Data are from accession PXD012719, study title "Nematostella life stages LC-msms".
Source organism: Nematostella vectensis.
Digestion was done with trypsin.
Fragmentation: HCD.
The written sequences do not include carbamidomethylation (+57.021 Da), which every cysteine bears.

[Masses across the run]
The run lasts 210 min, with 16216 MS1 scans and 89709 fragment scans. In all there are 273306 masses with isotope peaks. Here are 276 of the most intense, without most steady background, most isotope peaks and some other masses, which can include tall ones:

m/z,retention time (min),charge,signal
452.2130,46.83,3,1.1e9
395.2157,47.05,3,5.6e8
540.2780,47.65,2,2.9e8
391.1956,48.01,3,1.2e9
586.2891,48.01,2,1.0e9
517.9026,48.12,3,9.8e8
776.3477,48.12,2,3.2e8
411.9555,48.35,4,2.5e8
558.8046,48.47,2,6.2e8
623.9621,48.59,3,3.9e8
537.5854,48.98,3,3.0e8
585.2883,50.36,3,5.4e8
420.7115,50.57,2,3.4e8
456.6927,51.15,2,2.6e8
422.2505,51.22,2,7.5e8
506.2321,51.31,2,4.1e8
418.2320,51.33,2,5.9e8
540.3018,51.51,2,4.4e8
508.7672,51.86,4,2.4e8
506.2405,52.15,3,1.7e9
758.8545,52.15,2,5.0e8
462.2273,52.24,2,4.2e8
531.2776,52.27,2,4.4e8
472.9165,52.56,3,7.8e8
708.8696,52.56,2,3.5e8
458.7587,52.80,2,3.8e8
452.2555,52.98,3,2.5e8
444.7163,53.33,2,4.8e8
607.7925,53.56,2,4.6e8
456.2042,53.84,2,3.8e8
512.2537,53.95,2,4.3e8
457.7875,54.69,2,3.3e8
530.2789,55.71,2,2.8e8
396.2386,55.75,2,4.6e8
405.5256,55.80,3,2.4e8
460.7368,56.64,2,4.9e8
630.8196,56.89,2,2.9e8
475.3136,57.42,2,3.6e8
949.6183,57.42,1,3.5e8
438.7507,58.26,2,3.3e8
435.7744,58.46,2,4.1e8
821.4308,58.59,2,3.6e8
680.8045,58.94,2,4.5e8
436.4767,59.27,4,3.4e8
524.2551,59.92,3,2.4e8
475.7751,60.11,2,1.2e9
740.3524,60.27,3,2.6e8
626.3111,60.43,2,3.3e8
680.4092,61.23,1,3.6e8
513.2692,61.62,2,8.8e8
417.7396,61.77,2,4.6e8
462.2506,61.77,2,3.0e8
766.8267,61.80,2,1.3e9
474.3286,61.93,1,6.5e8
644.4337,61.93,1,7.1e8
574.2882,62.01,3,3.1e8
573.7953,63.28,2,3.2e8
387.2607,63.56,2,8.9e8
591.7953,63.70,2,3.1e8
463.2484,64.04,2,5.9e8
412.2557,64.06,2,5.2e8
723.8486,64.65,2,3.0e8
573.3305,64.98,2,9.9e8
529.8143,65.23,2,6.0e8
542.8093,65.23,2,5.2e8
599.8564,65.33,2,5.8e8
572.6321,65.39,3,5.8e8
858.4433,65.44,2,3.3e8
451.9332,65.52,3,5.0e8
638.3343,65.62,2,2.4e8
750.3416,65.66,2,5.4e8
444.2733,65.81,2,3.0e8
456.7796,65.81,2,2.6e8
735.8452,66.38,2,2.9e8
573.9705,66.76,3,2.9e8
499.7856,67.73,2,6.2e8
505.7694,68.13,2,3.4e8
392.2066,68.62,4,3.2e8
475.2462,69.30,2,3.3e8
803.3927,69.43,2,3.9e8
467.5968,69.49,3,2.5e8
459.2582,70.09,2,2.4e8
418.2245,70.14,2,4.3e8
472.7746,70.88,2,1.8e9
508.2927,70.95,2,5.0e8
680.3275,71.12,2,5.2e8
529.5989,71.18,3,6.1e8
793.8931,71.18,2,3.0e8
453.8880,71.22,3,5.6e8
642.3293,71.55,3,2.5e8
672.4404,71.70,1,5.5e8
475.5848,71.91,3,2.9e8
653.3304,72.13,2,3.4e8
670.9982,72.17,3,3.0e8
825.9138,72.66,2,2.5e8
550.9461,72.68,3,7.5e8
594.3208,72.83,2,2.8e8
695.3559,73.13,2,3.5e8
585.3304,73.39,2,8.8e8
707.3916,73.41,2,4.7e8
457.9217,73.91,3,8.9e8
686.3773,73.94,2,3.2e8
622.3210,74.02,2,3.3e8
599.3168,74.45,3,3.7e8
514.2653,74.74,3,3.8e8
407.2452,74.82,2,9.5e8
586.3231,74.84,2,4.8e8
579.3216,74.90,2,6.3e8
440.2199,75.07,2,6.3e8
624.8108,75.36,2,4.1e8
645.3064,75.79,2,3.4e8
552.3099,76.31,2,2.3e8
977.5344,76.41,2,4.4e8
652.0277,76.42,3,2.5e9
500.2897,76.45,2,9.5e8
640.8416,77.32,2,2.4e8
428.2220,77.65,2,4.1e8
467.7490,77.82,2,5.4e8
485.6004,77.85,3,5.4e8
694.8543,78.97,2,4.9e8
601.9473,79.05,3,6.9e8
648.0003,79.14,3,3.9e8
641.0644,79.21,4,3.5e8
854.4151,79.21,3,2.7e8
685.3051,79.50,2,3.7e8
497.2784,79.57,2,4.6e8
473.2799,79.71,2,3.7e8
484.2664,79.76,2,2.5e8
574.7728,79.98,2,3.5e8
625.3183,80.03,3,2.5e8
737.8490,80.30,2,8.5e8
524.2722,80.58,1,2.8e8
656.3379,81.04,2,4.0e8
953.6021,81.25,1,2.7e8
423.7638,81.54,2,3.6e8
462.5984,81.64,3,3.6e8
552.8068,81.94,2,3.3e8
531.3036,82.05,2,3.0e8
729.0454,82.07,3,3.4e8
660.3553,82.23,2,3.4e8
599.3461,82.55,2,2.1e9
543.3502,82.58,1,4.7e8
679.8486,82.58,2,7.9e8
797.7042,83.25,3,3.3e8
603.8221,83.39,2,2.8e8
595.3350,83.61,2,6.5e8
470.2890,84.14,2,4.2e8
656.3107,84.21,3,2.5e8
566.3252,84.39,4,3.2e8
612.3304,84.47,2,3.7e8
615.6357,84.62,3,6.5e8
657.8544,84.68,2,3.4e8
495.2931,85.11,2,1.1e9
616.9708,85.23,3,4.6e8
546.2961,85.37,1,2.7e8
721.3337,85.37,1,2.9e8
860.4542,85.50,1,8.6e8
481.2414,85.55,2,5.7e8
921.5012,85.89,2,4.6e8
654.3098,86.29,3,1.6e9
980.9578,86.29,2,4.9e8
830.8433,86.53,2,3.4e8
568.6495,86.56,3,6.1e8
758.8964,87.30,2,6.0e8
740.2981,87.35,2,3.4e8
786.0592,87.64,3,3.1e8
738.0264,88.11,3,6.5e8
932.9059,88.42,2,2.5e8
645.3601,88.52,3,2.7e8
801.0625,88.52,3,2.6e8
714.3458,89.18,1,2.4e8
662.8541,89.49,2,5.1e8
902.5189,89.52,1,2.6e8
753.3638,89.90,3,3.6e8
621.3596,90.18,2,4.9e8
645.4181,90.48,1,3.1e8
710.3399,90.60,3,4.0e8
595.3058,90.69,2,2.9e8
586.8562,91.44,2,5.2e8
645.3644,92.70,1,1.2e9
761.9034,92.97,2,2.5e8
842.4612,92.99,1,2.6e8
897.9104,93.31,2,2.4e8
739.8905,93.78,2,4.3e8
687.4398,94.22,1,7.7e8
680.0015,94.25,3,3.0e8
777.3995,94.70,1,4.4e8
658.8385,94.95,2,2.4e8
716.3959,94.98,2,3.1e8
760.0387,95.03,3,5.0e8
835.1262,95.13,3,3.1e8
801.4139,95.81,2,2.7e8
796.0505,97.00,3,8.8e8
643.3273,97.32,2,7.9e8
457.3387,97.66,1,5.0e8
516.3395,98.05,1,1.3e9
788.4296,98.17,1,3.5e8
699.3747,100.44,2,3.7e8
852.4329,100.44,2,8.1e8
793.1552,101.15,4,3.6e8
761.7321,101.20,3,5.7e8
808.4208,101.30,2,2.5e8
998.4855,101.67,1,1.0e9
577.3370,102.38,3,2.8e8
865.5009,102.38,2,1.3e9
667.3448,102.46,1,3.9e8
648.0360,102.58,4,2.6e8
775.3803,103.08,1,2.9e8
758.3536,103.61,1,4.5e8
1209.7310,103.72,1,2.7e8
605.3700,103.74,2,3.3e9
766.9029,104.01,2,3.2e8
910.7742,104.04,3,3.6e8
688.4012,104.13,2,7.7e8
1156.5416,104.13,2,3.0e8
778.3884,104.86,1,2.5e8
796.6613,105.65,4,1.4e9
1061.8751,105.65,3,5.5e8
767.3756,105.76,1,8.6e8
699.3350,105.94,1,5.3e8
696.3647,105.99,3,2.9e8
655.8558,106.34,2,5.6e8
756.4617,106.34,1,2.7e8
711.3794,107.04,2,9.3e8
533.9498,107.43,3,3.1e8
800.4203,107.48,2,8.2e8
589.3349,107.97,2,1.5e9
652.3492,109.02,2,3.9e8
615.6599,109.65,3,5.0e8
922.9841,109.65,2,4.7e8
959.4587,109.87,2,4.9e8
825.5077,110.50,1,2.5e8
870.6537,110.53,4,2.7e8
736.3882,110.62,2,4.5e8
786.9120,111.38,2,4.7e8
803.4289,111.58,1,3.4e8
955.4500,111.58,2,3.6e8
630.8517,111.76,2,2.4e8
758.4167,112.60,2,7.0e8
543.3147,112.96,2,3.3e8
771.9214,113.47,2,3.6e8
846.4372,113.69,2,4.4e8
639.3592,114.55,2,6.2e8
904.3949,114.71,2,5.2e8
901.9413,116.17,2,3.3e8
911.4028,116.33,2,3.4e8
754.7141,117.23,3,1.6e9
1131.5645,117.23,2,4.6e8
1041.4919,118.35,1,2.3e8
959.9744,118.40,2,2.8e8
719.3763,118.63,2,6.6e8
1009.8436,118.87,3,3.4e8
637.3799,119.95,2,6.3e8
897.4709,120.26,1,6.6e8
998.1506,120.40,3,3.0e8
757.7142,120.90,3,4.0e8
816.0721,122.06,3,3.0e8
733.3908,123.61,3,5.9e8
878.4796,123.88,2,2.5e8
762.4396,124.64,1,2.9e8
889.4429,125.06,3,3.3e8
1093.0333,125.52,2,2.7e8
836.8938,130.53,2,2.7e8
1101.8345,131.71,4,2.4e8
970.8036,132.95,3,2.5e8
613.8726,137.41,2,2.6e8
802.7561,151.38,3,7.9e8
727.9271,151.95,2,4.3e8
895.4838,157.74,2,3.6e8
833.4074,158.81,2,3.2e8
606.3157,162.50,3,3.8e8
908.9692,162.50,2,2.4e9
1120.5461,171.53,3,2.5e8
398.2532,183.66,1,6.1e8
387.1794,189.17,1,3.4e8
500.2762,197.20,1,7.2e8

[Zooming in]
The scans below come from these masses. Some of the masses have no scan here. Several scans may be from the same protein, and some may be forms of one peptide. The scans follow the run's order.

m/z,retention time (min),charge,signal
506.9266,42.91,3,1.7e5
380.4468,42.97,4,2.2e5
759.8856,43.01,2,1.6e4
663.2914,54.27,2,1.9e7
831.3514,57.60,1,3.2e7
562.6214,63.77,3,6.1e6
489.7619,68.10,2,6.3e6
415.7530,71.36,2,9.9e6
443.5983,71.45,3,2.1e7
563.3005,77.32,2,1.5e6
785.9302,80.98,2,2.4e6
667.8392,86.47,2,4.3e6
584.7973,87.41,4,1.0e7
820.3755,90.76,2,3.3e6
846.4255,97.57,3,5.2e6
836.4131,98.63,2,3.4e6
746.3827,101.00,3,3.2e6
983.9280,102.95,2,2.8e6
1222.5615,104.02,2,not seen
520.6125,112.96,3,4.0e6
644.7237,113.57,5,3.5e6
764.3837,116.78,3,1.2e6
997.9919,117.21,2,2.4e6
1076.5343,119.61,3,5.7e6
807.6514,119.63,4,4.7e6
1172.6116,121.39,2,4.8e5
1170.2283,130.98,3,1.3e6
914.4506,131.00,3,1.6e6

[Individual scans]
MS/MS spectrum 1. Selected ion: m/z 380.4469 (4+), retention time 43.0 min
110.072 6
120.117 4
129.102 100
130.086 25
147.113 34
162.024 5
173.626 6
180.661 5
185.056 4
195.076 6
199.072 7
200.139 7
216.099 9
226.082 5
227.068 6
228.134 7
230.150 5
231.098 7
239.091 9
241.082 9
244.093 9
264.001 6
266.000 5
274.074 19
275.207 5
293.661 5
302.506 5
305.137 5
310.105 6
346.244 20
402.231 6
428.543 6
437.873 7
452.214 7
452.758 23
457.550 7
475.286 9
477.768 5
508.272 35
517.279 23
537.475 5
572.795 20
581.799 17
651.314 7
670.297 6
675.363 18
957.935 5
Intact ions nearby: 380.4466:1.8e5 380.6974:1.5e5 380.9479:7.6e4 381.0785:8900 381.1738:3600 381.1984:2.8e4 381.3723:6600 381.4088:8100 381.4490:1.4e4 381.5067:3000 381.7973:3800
Best candidate: INEEETKAEEAKK
Certainty: 0.99
Fragment assignments:
m/z 129.10: y1-H2O
m/z 130.09: y1-NH3
m/z 147.11: y1
m/z 173.63: y3++
m/z 200.14: a2
m/z 216.10: int(NE-CO)
m/z 226.08: int(NE-H2O)
m/z 228.13: b2
m/z 230.15: int(TK)
m/z 231.10: int(ET)
m/z 244.09: int(NE)
m/z 275.21: y2
m/z 293.66: y5-H2O++
m/z 346.24: y3
m/z 402.23: y7++
m/z 452.76: y8++
m/z 475.29: y4
m/z 508.27: y9-H2O++
m/z 517.28: y9++
m/z 572.80: y10-H2O++
m/z 581.80: y10++
m/z 675.36: y6

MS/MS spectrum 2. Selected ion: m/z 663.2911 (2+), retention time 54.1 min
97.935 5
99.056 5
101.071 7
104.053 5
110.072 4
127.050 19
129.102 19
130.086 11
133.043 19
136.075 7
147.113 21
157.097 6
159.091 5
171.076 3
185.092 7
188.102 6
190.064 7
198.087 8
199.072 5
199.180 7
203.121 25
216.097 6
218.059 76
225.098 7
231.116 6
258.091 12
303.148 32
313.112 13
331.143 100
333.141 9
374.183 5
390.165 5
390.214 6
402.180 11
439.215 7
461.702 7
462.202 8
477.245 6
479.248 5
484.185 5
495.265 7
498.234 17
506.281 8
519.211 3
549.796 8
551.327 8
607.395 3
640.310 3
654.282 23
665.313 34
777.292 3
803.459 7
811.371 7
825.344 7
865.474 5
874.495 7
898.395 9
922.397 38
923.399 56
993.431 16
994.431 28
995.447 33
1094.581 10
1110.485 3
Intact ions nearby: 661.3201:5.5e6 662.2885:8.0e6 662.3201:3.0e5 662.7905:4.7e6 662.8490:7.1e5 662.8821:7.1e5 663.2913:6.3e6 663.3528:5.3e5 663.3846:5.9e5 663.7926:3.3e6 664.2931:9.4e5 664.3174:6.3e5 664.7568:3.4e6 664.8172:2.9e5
Best candidate: QSDPSGNYSGWK
Certainty: 0.99
Fragment assignments:
m/z 101.07: a1
m/z 129.10: y1-H2O
m/z 130.09: y1-NH3
m/z 136.08: imm Y
m/z 147.11: y1
m/z 159.09: imm W
m/z 188.10: a2
m/z 198.09: b2-H2O
m/z 199.07: b2-NH3
m/z 216.10: b2
m/z 313.11: b3-H2O
m/z 390.21: y3
m/z 477.25: y4
m/z 498.23: y9++
m/z 640.31: y5
m/z 654.28: precursor-H2O++
m/z 811.37: y7
m/z 898.40: y8
m/z 995.45: y9
m/z 1110.49: y10

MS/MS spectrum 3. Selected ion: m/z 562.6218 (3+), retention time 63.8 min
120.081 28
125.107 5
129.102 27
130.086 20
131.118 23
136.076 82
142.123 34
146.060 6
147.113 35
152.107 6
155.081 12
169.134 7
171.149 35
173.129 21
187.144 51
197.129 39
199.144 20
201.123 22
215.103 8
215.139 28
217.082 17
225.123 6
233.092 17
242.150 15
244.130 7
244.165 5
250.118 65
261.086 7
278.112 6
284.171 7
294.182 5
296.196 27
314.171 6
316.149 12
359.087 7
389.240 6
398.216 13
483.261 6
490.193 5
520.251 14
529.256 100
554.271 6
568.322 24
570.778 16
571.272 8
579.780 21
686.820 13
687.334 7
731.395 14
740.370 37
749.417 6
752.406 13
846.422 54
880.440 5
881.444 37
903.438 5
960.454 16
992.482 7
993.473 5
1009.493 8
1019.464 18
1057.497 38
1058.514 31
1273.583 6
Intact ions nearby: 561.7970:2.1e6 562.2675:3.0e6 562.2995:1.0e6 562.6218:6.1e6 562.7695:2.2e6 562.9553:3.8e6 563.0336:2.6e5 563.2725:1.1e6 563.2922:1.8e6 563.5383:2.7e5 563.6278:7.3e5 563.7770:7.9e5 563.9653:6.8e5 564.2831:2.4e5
Best candidate: LTVVDTPGYGDGINHK
Certainty: 0.99
Fragment assignments:
m/z 129.10: y1-H2O
m/z 130.09: y1-NH3
m/z 136.08: imm Y
m/z 147.11: y1
m/z 155.08: int(PG)
m/z 171.15: int(VV-CO)
m/z 173.13: int(TV-CO)
m/z 187.14: a2
m/z 197.13: b2-H2O
m/z 199.14: int(VV)
m/z 201.12: int(TV)
m/z 215.10: int(VD)
m/z 215.14: b2
m/z 217.08: int(DT)
m/z 278.11: int(GYG)
m/z 284.17: y2
m/z 296.20: b3-H2O
m/z 314.17: int(VVD)
m/z 316.15: int(VDT)
m/z 398.22: y3
m/z 490.19: int(PGYGD)
m/z 520.25: y10-H2O++
m/z 529.26: y10++
m/z 568.32: y5
m/z 570.78: y11-H2O++
m/z 571.27: y11-NH3++
m/z 579.78: y11++
m/z 740.37: y7
m/z 903.44: y8
m/z 960.45: y9
m/z 1057.50: y10
m/z 1273.58: y12

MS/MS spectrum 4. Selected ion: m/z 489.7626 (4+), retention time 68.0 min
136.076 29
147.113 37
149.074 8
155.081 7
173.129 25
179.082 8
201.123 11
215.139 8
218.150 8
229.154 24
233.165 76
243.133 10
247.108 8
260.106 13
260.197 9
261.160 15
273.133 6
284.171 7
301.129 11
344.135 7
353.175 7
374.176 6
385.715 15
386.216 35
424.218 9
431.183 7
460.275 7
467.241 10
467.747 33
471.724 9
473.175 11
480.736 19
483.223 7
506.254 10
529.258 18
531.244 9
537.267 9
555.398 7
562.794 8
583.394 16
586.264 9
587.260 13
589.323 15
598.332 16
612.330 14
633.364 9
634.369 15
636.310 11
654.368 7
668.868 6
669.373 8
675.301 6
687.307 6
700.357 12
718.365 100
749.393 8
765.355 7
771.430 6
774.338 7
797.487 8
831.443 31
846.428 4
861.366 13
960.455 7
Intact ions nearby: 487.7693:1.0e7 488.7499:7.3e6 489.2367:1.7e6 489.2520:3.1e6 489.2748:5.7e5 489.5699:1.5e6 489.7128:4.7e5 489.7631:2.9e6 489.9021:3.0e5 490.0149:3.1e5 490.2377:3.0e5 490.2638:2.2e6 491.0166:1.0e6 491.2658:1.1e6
Best candidate: LRLTVVDTPGYGDGINHK with an M+1 precursor
Certainty: 0.40
Fragment assignments:
m/z 136.08: imm Y
m/z 147.11: y1
m/z 284.17: y2
m/z 353.18: y10+++
m/z 471.72: y9-H2O++
m/z 480.74: y9++
m/z 529.26: y10++
m/z 555.40: a5
m/z 583.39: b5
m/z 797.49: b7
m/z 960.46: y9

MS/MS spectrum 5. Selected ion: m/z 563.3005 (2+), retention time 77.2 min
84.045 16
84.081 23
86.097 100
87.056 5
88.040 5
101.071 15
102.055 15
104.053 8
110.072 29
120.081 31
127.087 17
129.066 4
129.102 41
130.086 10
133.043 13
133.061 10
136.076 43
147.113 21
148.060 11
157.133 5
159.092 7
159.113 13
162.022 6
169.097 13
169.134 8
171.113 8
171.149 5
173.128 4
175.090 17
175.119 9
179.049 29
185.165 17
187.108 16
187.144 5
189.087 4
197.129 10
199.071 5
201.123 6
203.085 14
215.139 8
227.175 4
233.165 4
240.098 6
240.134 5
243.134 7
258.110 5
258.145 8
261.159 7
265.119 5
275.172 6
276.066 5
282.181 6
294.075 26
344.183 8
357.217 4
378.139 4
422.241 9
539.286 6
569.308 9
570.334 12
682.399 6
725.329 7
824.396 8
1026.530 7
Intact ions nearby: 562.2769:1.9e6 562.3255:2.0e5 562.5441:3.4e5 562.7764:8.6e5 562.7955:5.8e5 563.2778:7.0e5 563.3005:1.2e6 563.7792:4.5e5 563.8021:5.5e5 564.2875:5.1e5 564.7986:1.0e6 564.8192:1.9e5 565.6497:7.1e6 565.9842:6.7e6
Best candidate: VSEQLFFQK
Certainty: 0.99
Fragment assignments:
m/z 84.05: imm E-H2O
m/z 84.08: imm K-NH3
m/z 86.10: imm L/I
m/z 101.07: imm Q
m/z 102.06: imm E
m/z 120.08: imm F
m/z 129.10: y1-H2O
m/z 130.09: y1-NH3
m/z 147.11: y1
m/z 159.11: a2
m/z 169.10: b2-H2O
m/z 187.11: b2
m/z 258.15: y2-NH3
m/z 275.17: y2
m/z 422.24: y3
m/z 539.29: b5-H2O
m/z 569.31: y4
m/z 682.40: y5
m/z 1026.53: y8

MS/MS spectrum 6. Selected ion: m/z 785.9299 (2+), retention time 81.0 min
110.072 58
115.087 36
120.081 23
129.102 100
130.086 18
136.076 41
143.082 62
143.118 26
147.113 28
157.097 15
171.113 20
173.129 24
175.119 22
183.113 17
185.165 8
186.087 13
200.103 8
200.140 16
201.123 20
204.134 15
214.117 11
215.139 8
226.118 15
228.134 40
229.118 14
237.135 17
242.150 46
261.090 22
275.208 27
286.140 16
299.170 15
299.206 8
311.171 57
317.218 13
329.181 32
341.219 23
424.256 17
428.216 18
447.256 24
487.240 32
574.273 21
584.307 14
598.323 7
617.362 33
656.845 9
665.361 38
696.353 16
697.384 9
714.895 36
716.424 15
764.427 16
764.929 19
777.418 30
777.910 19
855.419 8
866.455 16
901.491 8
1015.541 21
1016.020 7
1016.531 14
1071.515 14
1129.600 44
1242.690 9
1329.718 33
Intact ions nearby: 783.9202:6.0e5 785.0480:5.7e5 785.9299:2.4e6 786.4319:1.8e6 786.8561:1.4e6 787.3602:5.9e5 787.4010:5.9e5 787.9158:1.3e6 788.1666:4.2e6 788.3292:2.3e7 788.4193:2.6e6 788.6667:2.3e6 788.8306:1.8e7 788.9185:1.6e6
Best candidate: [Carbamyl]-VVSLNNNAVGLGDKK
Certainty: 0.90
Fragment assignments:
m/z 115.09: a1
m/z 129.10: y1-H2O
m/z 130.09: y1-NH3
m/z 143.08: b1
m/z 143.12: int(AV-CO)
m/z 147.11: y1
m/z 157.10: int(VG)
m/z 171.11: int(AV)
m/z 173.13: int(SL-CO)
m/z 183.11: int(SL-H2O)
m/z 186.09: int(NA)
m/z 200.14: int(LN-CO)
m/z 201.12: int(SL)
m/z 228.13: int(LN)
m/z 242.15: b2
m/z 275.21: y2
m/z 286.14: int(LGD)
m/z 311.17: b3-H2O
m/z 329.18: b3
m/z 341.22: int(AVGL)
m/z 424.26: b4-H2O
m/z 447.26: y4
m/z 617.36: y6
m/z 656.85: y13-NH3++
m/z 665.36: y13++
m/z 714.90: y14++
m/z 716.42: y7
m/z 777.42: precursor-NH3++
m/z 1129.60: y11
m/z 1242.69: y12
m/z 1329.72: y13

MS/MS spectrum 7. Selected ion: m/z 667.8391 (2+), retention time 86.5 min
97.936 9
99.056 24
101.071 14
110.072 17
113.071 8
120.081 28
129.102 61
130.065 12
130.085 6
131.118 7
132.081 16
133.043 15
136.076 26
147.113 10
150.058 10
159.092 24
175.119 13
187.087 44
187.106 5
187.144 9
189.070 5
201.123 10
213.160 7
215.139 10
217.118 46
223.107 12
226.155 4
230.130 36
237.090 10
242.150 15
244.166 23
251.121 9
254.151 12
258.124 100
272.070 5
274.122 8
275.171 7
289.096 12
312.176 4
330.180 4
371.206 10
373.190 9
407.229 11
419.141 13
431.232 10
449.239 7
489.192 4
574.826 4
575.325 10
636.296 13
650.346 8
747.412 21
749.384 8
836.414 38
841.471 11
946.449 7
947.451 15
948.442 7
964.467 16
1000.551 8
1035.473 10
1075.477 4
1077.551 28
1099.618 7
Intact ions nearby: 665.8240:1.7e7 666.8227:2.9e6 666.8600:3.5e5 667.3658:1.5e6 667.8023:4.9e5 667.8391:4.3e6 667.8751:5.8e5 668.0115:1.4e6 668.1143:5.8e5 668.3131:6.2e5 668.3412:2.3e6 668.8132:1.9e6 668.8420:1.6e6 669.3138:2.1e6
Best candidate: AWLQSINDYPK
Certainty: 0.99
Fragment assignments:
m/z 101.07: imm Q
m/z 129.10: y1-H2O
m/z 130.09: y1-NH3
m/z 136.08: imm Y
m/z 147.11: y1
m/z 159.09: imm W
m/z 226.16: y2-H2O
m/z 230.13: a2
m/z 244.17: y2
m/z 258.12: b2
m/z 371.21: b3
m/z 407.23: y3
m/z 636.30: y5
m/z 749.38: y6
m/z 836.41: y7
m/z 947.45: y8-NH3
m/z 964.47: y8
m/z 1077.55: y9

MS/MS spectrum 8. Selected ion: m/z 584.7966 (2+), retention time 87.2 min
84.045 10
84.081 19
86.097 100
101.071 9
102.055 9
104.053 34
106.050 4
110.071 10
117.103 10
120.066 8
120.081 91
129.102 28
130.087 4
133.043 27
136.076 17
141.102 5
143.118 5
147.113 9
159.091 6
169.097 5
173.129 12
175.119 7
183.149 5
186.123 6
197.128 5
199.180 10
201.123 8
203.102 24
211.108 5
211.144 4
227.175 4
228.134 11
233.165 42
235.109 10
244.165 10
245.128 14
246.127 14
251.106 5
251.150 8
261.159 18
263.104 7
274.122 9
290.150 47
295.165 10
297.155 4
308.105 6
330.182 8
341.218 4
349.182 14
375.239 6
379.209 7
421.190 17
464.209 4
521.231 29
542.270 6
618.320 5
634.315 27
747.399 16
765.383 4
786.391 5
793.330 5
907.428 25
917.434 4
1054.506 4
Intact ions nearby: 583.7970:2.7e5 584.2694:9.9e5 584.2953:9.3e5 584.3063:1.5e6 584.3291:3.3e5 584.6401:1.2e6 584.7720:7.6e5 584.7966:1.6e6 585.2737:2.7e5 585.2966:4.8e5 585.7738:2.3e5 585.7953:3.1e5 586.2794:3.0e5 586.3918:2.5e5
Best candidate: LFCLIGDSSR with an M+1 precursor
Certainty: 0.99
Fragment assignments:
m/z 86.10: imm L/I
m/z 120.08: imm F
m/z 133.04: imm C(cam)
m/z 175.12: y1
m/z 199.18: int(LI-CO)
m/z 227.18: int(LI)
m/z 233.17: a2
m/z 246.13: int(CL-CO)
m/z 261.16: b2
m/z 274.12: int(CL)
m/z 308.11: int(FC)
m/z 349.18: y3
m/z 421.19: b3
m/z 464.21: y4
m/z 521.23: y5
m/z 634.32: y6
m/z 747.40: y7
m/z 907.43: y8
m/z 1054.51: y9

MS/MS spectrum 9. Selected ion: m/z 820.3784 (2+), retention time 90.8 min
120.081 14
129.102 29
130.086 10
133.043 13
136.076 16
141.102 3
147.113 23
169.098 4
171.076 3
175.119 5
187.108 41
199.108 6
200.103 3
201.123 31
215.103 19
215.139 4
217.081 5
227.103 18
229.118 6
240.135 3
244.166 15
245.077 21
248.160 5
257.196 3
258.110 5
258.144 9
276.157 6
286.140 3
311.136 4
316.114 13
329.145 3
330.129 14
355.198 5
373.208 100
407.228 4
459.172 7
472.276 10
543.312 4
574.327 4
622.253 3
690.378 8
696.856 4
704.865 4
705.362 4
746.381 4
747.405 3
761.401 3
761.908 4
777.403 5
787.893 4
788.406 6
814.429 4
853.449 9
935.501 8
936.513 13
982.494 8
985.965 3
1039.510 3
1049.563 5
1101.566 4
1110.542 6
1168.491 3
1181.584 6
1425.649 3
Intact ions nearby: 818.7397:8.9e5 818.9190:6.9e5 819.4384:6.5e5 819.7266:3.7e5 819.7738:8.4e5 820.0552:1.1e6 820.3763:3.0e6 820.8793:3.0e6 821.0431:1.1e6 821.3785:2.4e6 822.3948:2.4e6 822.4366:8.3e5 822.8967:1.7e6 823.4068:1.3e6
Best candidate: DVDEAQEYFAVPEK
Certainty: 0.99
Fragment assignments:
m/z 120.08: imm F
m/z 129.10: y1-H2O
m/z 130.09: y1-NH3
m/z 136.08: imm Y
m/z 147.11: y1
m/z 187.11: a2
m/z 199.11: int(PE-CO)
m/z 200.10: int(AQ)
m/z 215.10: b2
m/z 217.08: int(DE-CO)
m/z 227.10: int(PE)
m/z 245.08: int(DE)
m/z 258.11: int(QE)
m/z 258.14: y2-H2O
m/z 276.16: y2
m/z 311.14: int(EAQ-H2O)
m/z 316.11: int(DEA)
m/z 329.15: int(EAQ)
m/z 330.13: b3
m/z 355.20: y3-H2O
m/z 373.21: y3
m/z 459.17: b4
m/z 472.28: y4
m/z 543.31: y5
m/z 690.38: y6
m/z 853.45: y7
m/z 982.49: y8
m/z 1110.54: y9
m/z 1168.49: b10
m/z 1181.58: y10
m/z 1425.65: y12

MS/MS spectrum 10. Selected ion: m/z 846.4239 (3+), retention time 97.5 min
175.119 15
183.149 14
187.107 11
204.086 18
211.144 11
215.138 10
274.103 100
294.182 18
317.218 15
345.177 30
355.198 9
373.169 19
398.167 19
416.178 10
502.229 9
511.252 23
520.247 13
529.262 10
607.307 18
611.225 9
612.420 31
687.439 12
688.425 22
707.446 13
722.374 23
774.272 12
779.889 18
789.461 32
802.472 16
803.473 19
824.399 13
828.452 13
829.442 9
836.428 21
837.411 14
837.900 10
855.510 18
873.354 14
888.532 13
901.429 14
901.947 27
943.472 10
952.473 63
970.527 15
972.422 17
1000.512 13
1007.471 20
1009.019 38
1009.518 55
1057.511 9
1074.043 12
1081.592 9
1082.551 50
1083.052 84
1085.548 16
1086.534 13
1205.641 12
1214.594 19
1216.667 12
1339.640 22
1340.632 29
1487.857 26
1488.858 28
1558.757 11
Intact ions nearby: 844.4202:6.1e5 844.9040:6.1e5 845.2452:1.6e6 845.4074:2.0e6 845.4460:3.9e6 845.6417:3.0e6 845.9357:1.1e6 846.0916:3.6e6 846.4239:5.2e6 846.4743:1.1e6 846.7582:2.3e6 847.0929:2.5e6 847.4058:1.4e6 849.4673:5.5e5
Best candidate: TGDVFLTMIDTKEDDNEPLKVR with an M+1 precursor
Certainty: 0.99
Fragment assignments:
m/z 175.12: y1
m/z 183.15: int(PL-CO)
m/z 211.14: int(PL)
m/z 215.14: int(LT)
m/z 274.10: b3
m/z 345.18: a4
m/z 373.17: b4
m/z 502.23: b5-H2O
m/z 520.25: b5
m/z 612.42: y5
m/z 722.37: y12++
m/z 779.89: y13++
m/z 836.43: y14++
m/z 855.51: y7
m/z 901.95: y15++
m/z 943.47: y16-H2O++
m/z 952.47: y16++
m/z 970.53: y8
m/z 1000.51: y17-NH3++
m/z 1009.02: y17++
m/z 1009.52: y17++ 13C
m/z 1074.04: y18-NH3++
m/z 1082.55: y18++
m/z 1083.05: y18++ 13C
m/z 1085.55: y9
m/z 1214.59: y10
m/z 1558.76: y13

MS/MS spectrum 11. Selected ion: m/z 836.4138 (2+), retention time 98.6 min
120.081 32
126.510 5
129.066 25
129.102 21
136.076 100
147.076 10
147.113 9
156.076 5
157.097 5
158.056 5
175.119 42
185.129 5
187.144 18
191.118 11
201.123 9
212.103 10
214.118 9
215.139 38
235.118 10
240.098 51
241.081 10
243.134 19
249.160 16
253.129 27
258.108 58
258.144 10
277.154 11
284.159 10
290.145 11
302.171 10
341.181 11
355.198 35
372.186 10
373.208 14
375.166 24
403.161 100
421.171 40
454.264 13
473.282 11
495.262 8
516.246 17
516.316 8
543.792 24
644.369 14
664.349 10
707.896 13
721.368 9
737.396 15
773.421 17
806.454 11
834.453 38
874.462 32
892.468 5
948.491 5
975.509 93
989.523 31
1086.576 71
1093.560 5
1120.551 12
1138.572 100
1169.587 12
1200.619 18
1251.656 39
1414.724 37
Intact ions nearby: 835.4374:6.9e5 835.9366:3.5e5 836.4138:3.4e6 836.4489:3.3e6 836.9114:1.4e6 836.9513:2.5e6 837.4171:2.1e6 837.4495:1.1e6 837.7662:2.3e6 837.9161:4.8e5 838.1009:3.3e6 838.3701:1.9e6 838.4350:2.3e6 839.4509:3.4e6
Best candidate: EQYLYTTEQLLDR
Certainty: 0.99
Fragment assignments:
m/z 136.08: imm Y
m/z 175.12: y1
m/z 240.10: b2-H2O
m/z 241.08: b2-NH3
m/z 249.16: int(YL-CO)
m/z 258.11: b2
m/z 277.15: int(YL)
m/z 290.15: y2
m/z 403.16: b3-H2O
m/z 421.17: b3
m/z 516.25: b4-H2O
m/z 516.32: y4
m/z 644.37: y5
m/z 773.42: y6
m/z 874.46: y7
m/z 975.51: y8
m/z 1138.57: y9
m/z 1251.66: y10
m/z 1414.72: y11

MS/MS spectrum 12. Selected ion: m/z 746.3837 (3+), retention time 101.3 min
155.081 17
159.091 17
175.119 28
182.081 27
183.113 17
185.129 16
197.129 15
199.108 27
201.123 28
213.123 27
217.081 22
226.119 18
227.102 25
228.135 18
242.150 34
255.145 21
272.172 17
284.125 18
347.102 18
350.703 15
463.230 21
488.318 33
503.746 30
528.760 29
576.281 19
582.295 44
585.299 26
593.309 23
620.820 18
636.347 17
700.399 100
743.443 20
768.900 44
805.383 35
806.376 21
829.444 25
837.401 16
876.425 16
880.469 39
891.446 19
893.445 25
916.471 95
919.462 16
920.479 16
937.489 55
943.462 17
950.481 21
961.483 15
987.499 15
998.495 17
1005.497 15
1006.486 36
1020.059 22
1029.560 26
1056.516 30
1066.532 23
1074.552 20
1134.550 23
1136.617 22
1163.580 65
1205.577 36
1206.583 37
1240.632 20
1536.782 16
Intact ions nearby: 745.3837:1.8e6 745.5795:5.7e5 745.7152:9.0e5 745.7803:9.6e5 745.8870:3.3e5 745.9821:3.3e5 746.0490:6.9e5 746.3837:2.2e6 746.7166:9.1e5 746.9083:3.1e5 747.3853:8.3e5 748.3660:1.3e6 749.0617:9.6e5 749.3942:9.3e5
Best candidate: QVVHEPSPSLPEGPFSLNFR
Certainty: 0.90
Fragment assignments:
m/z 175.12: y1
m/z 228.14: b2
m/z 284.13: int(PEG)
m/z 463.23: int(VHEP)
m/z 576.28: b5-NH3
m/z 582.30: y10++
m/z 593.31: b5
m/z 636.35: y5
m/z 880.47: y7
m/z 937.49: y8
m/z 943.46: b9-H2O
m/z 961.48: b9
m/z 1005.50: y18++
m/z 1066.53: y9
m/z 1074.55: b10
m/z 1163.58: y10

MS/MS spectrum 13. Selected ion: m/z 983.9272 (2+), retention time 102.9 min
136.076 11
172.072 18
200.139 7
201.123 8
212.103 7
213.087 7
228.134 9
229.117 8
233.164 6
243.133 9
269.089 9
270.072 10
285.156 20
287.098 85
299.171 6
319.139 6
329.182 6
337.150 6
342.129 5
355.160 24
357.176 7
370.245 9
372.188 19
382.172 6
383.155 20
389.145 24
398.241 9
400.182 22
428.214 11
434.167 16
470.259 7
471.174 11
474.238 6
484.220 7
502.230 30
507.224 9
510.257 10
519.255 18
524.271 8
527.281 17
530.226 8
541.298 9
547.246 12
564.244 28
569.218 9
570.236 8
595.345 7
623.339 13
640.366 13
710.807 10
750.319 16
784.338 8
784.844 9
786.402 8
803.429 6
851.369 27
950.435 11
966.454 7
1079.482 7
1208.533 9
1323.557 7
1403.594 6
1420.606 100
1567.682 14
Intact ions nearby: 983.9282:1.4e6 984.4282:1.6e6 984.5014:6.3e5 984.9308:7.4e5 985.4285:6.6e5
Best candidate: GNDLFPDEEVTWGCEAK
Certainty: 0.99
Fragment assignments:
m/z 172.07: b2
m/z 200.14: y2-H2O
m/z 201.12: y2-NH3
m/z 213.09: int(PD)
m/z 229.12: int(DL)
m/z 269.09: b3-H2O
m/z 270.07: b3-NH3
m/z 287.10: b3
m/z 329.18: y3-H2O
m/z 342.13: int(PDE)
m/z 372.19: a4
m/z 382.17: b4-H2O
m/z 383.16: b4-NH3
m/z 400.18: b4
m/z 471.17: int(PDEE)
m/z 507.22: y4
m/z 519.26: a5
m/z 530.23: b5-NH3
m/z 547.25: b5
m/z 564.24: y5
m/z 570.24: int(PDEEV)
m/z 710.81: y12++
m/z 750.32: y6
m/z 784.34: y13++
m/z 784.84: y13++ 13C
m/z 851.37: y7
m/z 950.44: y8
m/z 1079.48: y9
m/z 1208.53: y10
m/z 1323.56: y11
m/z 1403.59: b12
m/z 1420.61: y12
m/z 1567.68: y13

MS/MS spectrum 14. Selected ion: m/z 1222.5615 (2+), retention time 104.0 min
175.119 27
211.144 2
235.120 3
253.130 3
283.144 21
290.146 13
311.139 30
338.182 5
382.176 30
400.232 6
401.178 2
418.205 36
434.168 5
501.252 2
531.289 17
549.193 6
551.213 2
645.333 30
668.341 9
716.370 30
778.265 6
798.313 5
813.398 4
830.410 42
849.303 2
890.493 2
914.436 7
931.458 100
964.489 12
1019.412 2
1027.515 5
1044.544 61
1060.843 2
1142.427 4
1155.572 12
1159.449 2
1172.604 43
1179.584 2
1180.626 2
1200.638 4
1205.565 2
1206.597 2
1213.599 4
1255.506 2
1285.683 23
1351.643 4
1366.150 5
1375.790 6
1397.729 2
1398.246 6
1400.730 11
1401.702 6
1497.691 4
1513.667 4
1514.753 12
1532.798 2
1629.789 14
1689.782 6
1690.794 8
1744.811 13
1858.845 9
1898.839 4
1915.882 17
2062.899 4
Best candidate: FYAFGNDDNDLQITNANIQDR
Certainty: 0.99
Fragment assignments:
m/z 175.12: y1
m/z 283.14: a2
m/z 290.15: y2
m/z 311.14: b2
m/z 382.18: b3
m/z 401.18: y3-NH3
m/z 418.21: y3
m/z 434.17: int(FGND)
m/z 531.29: y4
m/z 645.33: y5
m/z 716.37: y6
m/z 798.31: b7-NH3
m/z 830.41: y7
m/z 914.44: y8-NH3
m/z 931.46: y8
m/z 1027.52: y9-NH3
m/z 1044.54: y9
m/z 1155.57: y10-NH3
m/z 1172.60: y10
m/z 1285.68: y11
m/z 1513.67: b13
m/z 1514.75: y13
m/z 1629.79: y14
m/z 1744.81: y15
m/z 1858.85: y16
m/z 1898.84: y17-NH3
m/z 1915.88: y17

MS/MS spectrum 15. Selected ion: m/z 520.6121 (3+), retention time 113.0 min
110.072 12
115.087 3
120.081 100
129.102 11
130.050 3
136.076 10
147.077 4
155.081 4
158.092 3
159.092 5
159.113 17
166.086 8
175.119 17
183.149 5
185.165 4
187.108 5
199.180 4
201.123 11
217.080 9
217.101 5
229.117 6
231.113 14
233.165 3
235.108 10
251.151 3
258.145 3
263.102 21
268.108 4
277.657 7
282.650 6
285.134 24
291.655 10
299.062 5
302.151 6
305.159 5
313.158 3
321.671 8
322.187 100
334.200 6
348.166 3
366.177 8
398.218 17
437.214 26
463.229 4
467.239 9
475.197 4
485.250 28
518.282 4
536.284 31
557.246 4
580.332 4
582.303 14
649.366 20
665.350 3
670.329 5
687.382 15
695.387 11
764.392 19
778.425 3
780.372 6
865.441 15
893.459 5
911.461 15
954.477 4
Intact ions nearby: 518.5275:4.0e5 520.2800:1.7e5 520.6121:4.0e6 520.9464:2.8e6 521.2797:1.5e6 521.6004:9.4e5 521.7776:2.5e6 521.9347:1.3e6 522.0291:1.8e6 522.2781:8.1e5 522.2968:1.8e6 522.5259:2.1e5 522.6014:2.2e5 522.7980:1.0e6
Best candidate: FHLSPITDLVDFR
Certainty: 0.99
Fragment assignments:
m/z 110.07: imm H
m/z 120.08: imm F
m/z 158.09: y1-NH3
m/z 175.12: y1
m/z 201.12: int(LS)
m/z 217.08: int(TD)
m/z 229.12: int(DL)
m/z 235.11: int(DF-CO)
m/z 251.15: int(HL)
m/z 263.10: int(DF)
m/z 282.65: b5-H2O++
m/z 285.13: b2
m/z 291.66: b5++
m/z 305.16: y2-NH3
m/z 322.19: y2
m/z 398.22: b3
m/z 437.21: y3
m/z 467.24: b4-H2O
m/z 485.25: b4
m/z 536.28: y4
m/z 582.30: b5
m/z 649.37: y5
m/z 695.39: b6
m/z 764.39: y6
m/z 778.43: b7-H2O
m/z 865.44: y7
m/z 893.46: b8-H2O
m/z 911.46: b8

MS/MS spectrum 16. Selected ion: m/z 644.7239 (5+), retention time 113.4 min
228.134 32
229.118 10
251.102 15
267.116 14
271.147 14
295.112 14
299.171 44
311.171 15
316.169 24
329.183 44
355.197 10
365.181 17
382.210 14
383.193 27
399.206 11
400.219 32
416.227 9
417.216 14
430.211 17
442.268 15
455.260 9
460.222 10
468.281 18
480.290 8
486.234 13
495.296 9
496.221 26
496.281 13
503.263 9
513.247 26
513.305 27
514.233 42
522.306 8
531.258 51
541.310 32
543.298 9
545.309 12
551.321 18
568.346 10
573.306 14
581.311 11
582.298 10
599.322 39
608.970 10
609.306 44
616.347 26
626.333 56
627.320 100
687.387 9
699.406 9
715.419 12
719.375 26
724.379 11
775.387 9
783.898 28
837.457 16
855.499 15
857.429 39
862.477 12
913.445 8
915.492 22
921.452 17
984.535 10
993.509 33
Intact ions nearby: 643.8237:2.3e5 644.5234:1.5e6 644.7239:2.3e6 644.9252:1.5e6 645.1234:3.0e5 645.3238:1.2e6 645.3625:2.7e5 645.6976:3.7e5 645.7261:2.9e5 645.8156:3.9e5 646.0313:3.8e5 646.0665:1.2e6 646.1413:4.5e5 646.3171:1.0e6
Best candidate: NSFKPILDYANNQFESYLKDESGLNRR with an M+1 precursor
Certainty: 0.85
Fragment assignments:
m/z 416.23: y7++
m/z 460.22: b4-NH3
m/z 687.39: b6
m/z 719.38: y12++
m/z 775.39: y13-NH3++
m/z 783.90: y13++
m/z 857.43: y14++
m/z 915.49: b8
m/z 921.45: y15++

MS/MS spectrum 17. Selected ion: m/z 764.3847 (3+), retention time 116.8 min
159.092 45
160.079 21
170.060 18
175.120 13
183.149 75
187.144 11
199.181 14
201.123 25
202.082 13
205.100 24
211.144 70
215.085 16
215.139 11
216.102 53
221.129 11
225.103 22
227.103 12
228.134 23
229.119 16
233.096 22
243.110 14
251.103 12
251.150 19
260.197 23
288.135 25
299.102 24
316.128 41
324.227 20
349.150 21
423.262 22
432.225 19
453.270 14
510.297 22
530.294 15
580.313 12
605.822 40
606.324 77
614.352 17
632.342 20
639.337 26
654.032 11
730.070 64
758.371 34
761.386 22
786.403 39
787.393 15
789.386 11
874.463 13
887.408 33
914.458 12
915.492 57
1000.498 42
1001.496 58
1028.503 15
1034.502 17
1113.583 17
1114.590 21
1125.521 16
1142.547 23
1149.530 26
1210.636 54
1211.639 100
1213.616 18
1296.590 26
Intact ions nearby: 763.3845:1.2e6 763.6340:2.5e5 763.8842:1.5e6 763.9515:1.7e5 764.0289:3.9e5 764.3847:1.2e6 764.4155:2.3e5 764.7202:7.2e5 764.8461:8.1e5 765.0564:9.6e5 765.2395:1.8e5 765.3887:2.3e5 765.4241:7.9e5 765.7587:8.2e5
Best candidate: NSFKPILDYANNQFESYLK
Certainty: 0.99
Fragment assignments:
m/z 202.08: b2
m/z 260.20: y2
m/z 349.15: b3
m/z 423.26: y3
m/z 510.30: y4
m/z 639.34: y5
m/z 758.37: precursor-H2O+++
m/z 786.40: y6
m/z 914.46: y7
m/z 915.49: b8
m/z 1028.50: y8
m/z 1125.52: y9-NH3
m/z 1142.55: y9

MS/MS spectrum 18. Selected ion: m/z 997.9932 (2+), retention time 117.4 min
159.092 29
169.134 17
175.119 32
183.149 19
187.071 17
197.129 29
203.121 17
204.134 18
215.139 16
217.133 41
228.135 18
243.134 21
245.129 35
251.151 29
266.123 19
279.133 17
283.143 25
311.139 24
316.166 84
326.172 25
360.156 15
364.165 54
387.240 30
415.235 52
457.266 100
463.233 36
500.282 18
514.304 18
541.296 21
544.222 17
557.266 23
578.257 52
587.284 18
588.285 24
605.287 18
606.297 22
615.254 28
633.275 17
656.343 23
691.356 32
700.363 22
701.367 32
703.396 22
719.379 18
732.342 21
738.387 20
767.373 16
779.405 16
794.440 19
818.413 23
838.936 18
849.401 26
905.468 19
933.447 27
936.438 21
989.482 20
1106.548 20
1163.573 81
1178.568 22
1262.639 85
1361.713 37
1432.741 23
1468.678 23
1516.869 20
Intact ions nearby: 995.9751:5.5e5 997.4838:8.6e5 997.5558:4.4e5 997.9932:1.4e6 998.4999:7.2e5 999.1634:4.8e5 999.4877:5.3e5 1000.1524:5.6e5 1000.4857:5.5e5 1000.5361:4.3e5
Best candidate: EGMPFAVVGSNTLIDVCGK with an M+1 precursor
Certainty: 0.99
Fragment assignments:
m/z 187.07: b2
m/z 204.13: y2
m/z 316.17: int(PFA)
m/z 364.17: y3
m/z 415.24: int(PFAV)
m/z 463.23: y4
m/z 514.30: int(PFAVV)
m/z 544.22: b5-H2O
m/z 578.26: y5
m/z 615.25: b6-H2O
m/z 633.28: b6
m/z 732.34: b7
m/z 838.94: y16++
m/z 905.47: y8
m/z 1106.55: y10
m/z 1163.57: y11
m/z 1262.64: y12
m/z 1361.71: y13
m/z 1432.74: y14

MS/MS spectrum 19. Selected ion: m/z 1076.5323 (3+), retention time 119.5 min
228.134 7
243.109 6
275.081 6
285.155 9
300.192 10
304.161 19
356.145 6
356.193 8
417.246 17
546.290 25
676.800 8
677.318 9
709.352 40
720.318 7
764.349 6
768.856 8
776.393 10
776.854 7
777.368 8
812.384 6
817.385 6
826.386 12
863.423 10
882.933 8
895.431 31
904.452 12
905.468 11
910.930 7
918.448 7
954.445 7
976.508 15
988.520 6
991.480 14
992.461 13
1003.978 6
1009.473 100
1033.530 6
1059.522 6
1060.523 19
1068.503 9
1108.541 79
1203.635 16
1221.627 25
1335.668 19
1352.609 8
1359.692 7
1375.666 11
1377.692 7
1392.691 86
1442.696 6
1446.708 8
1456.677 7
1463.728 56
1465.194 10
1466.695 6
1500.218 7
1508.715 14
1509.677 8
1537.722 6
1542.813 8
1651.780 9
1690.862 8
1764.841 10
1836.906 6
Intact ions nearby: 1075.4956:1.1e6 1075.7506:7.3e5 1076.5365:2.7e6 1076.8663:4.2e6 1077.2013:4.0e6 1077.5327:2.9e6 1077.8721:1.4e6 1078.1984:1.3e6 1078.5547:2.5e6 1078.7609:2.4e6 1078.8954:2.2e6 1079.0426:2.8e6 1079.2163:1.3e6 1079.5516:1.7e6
Best candidate: VLSPEELHAVQSSCGGLAGNLVNWYEIER
Certainty: 0.99
Fragment assignments:
m/z 228.13: int(VQ)
m/z 243.11: int(AGN)
m/z 275.08: int(CGG)
m/z 285.16: int(GNL)
m/z 300.19: b3
m/z 304.16: y2
m/z 356.15: int(PEE)
m/z 356.19: int(LAGN)
m/z 417.25: y3
m/z 546.29: y4
m/z 709.35: y5
m/z 817.39: b16-H2O++
m/z 826.39: b16++
m/z 882.93: b17++
m/z 895.43: y6
m/z 905.47: b8
m/z 918.45: b18++
m/z 976.51: b9
m/z 1003.98: b20++
m/z 1009.47: y7
m/z 1060.52: b21++
m/z 1068.50: y19-NH3++
m/z 1108.54: y8
m/z 1203.64: b11
m/z 1221.63: y9
m/z 1335.67: y10
m/z 1359.69: b13-H2O
m/z 1375.67: y11-NH3
m/z 1377.69: b13
m/z 1392.69: y11
m/z 1446.71: y12-NH3
m/z 1463.73: y12
m/z 1537.72: b14
m/z 1651.78: b16
m/z 1690.86: y15
m/z 1764.84: b17

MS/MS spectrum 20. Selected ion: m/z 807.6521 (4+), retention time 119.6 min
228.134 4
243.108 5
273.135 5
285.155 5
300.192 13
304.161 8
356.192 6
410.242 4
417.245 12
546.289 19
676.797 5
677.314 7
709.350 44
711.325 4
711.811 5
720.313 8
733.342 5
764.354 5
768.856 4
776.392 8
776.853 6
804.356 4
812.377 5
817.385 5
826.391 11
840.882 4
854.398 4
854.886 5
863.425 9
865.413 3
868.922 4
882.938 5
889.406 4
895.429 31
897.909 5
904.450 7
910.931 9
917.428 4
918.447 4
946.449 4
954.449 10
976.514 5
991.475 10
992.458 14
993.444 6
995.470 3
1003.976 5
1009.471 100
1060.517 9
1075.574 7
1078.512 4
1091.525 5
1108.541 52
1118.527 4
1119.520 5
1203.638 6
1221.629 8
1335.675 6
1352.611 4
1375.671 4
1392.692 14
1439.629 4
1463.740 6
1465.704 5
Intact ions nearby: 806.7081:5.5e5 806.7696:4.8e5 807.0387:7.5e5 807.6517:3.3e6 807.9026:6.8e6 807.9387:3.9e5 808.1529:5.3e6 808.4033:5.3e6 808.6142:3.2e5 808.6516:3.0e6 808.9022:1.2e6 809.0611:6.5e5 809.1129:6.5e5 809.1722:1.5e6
Same neutral mass as scan 19, in a different charge state and at about the same time. Recurring here: scan 19's y5, y6, y7, y8, y9, y10, y11 and y12.
Best candidate: VLSPEELHAVQSSCGGLAGNLVNWYEIER
Certainty: 0.99
Fragment assignments:
m/z 228.13: int(VQ)
m/z 243.11: int(AGN)
m/z 285.16: int(GNL)
m/z 300.19: b3
m/z 304.16: y2
m/z 356.19: int(LAGN)
m/z 417.25: y3
m/z 546.29: y4
m/z 709.35: y5
m/z 817.39: b16-H2O++
m/z 826.39: b16++
m/z 882.94: b17++
m/z 895.43: y6
m/z 917.43: y16-NH3++
m/z 918.45: b18++
m/z 976.51: b9
m/z 991.48: y7-H2O
m/z 992.46: y7-NH3
m/z 995.47: b20-NH3++
m/z 1003.98: b20++
m/z 1009.47: y7
m/z 1060.52: b21++
m/z 1075.57: b10
m/z 1091.53: y8-NH3
m/z 1108.54: y8
m/z 1203.64: b11
m/z 1221.63: y9
m/z 1335.68: y10
m/z 1375.67: y11-NH3
m/z 1392.69: y11
m/z 1463.74: y12

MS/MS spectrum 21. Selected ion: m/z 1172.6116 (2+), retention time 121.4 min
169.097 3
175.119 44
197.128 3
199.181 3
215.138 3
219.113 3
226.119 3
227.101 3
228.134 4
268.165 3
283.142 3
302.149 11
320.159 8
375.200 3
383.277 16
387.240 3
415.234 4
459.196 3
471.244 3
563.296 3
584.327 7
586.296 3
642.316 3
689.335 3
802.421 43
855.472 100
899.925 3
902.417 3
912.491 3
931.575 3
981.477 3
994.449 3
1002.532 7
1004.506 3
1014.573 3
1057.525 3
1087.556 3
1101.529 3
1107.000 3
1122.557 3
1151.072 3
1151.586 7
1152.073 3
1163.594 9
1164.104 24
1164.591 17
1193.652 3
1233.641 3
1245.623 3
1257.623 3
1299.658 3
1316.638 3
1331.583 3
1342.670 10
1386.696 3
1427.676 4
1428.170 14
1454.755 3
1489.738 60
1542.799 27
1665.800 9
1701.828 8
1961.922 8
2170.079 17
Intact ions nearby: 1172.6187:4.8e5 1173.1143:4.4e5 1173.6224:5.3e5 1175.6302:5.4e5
Best candidate: LLRPYPDFPGAISDLNVWDR
Certainty: 0.90
Fragment assignments:
m/z 175.12: y1
m/z 199.18: a2
m/z 226.12: int(PGA)
m/z 228.13: int(LN)
m/z 302.15: int(FPG)
m/z 383.28: b3
m/z 459.20: y3-NH3
m/z 586.30: y10-NH3++
m/z 689.34: y5
m/z 802.42: y6
m/z 855.47: b7
m/z 981.48: y17++
m/z 1002.53: b8
m/z 1163.59: precursor-H2O++
m/z 1164.10: precursor-NH3++
m/z 1245.62: y11
m/z 1342.67: y12
m/z 1489.74: y13
m/z 1542.80: b14
m/z 1701.83: y15
m/z 1961.92: y17
m/z 2170.08: b19

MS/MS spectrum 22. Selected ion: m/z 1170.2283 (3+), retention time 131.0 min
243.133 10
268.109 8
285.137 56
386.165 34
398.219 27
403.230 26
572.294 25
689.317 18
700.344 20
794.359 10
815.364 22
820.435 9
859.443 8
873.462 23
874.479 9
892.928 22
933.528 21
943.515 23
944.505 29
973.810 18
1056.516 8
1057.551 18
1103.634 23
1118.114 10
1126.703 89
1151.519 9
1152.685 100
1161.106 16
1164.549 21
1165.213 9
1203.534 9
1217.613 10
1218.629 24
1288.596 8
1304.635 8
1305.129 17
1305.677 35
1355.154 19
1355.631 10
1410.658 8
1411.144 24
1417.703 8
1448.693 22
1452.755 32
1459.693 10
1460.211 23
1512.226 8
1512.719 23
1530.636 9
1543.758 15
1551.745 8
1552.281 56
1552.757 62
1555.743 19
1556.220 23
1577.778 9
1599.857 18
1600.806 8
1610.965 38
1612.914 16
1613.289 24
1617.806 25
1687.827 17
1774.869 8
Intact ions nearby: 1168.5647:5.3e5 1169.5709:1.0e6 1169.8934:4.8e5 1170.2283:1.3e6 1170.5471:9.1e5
Best candidate: FHLSPITDLVDFRGNDLFPDEEVTWGCEAK with an M+1 precursor
Certainty: 0.25
Fragment assignments:
m/z 243.13: b4++
m/z 285.14: b2
m/z 398.22: b3
m/z 1512.23: y26++
m/z 1512.72: y26++ 13C
m/z 1555.74: y27++

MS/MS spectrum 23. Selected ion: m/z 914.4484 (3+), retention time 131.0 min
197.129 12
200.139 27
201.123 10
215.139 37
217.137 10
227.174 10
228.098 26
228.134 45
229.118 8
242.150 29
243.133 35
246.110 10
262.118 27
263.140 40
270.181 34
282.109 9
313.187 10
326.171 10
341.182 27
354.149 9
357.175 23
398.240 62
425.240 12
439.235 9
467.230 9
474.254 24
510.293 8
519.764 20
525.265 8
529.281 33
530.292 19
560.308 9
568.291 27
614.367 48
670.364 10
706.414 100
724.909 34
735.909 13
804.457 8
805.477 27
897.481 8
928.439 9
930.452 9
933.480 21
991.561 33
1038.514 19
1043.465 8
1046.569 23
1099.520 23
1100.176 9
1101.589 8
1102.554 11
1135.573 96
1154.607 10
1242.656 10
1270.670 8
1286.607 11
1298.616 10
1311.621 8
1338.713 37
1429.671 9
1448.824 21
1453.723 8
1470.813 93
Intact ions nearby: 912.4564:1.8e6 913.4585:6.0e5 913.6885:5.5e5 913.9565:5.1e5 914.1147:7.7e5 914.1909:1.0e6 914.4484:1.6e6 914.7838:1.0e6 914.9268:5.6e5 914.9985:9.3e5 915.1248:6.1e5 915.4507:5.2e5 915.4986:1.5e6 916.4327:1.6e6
Best candidate: NLESVQQEMNIDPSYWVPVTYVK with an M+2 precursor
Certainty: 0.65
Runners-up: NLESVQQEMN[Deamidated]IDPSYWVPVTYVK with an M+1 precursor (0.20)
Either deamidation, or the instrument picked a heavier isotope.
Fragment assignments (top candidate):
m/z 200.14: a2
m/z 228.13: b2
m/z 326.17: int(IDP)
m/z 357.18: b3
m/z 510.29: y4
m/z 525.27: b5-H2O
m/z 560.31: int(PVTYV)
m/z 706.41: y6
m/z 805.48: y7
m/z 928.44: b8
m/z 991.56: y8
m/z 1286.61: b11
m/z 1338.71: y11
m/z 1453.72: y12

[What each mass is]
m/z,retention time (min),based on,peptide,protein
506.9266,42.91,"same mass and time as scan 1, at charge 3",INEEETKAEEAKK,Proteasome subunit alpha type-4 (A7T700)
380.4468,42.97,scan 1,INEEETKAEEAKK,Proteasome subunit alpha type-4 (A7T700)
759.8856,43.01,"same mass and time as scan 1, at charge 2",INEEETKAEEAKK,Proteasome subunit alpha type-4 (A7T700)
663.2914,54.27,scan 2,QSDPSGNYSGWK,Proteasome subunit alpha type-4 (A7T700)
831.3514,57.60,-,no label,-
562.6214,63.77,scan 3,LTVVDTPGYGDGINHK,Septin-type G domain-containing protein (A7ST61)
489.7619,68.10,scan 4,LRLTVVDTPGYGDGINHK with an M+1 precursor (only a guess),"Septin-type G domain-containing protein (A7ST61), if the peptide is right"
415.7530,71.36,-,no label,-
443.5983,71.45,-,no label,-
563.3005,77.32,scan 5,VSEQLFFQK,AAA+ ATPase domain-containing protein (A7S706)
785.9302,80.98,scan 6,[Carbamyl]-VVSLNNNAVGLGDKK,MACPF domain-containing protein (A7S0A0)
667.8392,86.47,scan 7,AWLQSINDYPK,MACPF domain-containing protein (A7S0A0)
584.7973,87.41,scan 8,LFCLIGDSSR with an M+1 precursor,MACPF domain-containing protein (A7S0A0)
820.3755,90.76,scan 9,DVDEAQEYFAVPEK,MACPF domain-containing protein (A7S0A0)
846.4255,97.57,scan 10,TGDVFLTMIDTKEDDNEPLKVR with an M+1 precursor,MACPF domain-containing protein (A7S0A0)
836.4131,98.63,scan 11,EQYLYTTEQLLDR,AAA+ ATPase domain-containing protein (A7S706)
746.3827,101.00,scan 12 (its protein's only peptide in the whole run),QVVHEPSPSLPEGPFSLNFR,mitogen-activated protein kinase kinase (A7SDX6) (rests on one peptide)
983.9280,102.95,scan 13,GNDLFPDEEVTWGCEAK,MACPF domain-containing protein (A7S0A0)
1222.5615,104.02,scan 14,FYAFGNDDNDLQITNANIQDR,MACPF domain-containing protein (A7S0A0)
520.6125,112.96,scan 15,FHLSPITDLVDFR,MACPF domain-containing protein (A7S0A0)
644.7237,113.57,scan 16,NSFKPILDYANNQFESYLKDESGLNRR with an M+1 precursor,Septin-type G domain-containing protein (A7ST61)
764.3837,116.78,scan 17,NSFKPILDYANNQFESYLK,Septin-type G domain-containing protein (A7ST61)
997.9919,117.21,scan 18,EGMPFAVVGSNTLIDVCGK with an M+1 precursor,Septin-type G domain-containing protein (A7ST61)
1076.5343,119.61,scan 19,VLSPEELHAVQSSCGGLAGNLVNWYEIER,MACPF domain-containing protein (A7S0A0)
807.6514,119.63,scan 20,VLSPEELHAVQSSCGGLAGNLVNWYEIER,MACPF domain-containing protein (A7S0A0)
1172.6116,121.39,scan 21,LLRPYPDFPGAISDLNVWDR,MACPF domain-containing protein (A7S0A0)
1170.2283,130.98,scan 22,FHLSPITDLVDFRGNDLFPDEEVTWGCEAK with an M+1 precursor (only a guess),"MACPF domain-containing protein (A7S0A0), if the peptide is right"
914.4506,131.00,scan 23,NLESVQQEMNIDPSYWVPVTYVK with an M+2 precursor (uncertain),AAA+ ATPase domain-containing protein (A7S706)

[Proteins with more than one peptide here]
- Scans 1 and 2: 2 peptides of Proteasome subunit alpha type-4 (NEMVEDRAFT_v1g148426, A7T700). These scans cover residues 45-56 and 135-147 of its 153 residues.
- Scans 3, 16, 17 and 18: 4 peptides of Septin-type G domain-containing protein (NEMVEDRAFT_v1g130720, A7ST61). These scans cover residues 84-126 and 220-238 of its 268 residues. Scan 4 may belong here too.
- Scans 5, 11 and 23: 3 peptides of AAA+ ATPase domain-containing protein (NEMVEDRAFT_v1g107005, A7S706). These scans cover residues 62-84, 449-461 and 470-478 of its 633 residues.
- Scans 6, 7, 8, 9, 10, 13, 14, 15, 19, 20 and 21: 10 peptides of MACPF domain-containing protein (NEMVEDRAFT_v1g204809, A7S0A0). These scans cover residues 460-470, 474-503, 688-701, 743-757, 786-828, 993-1002 and 1035-1083 of its 1170 residues. Scan 22 may belong here too.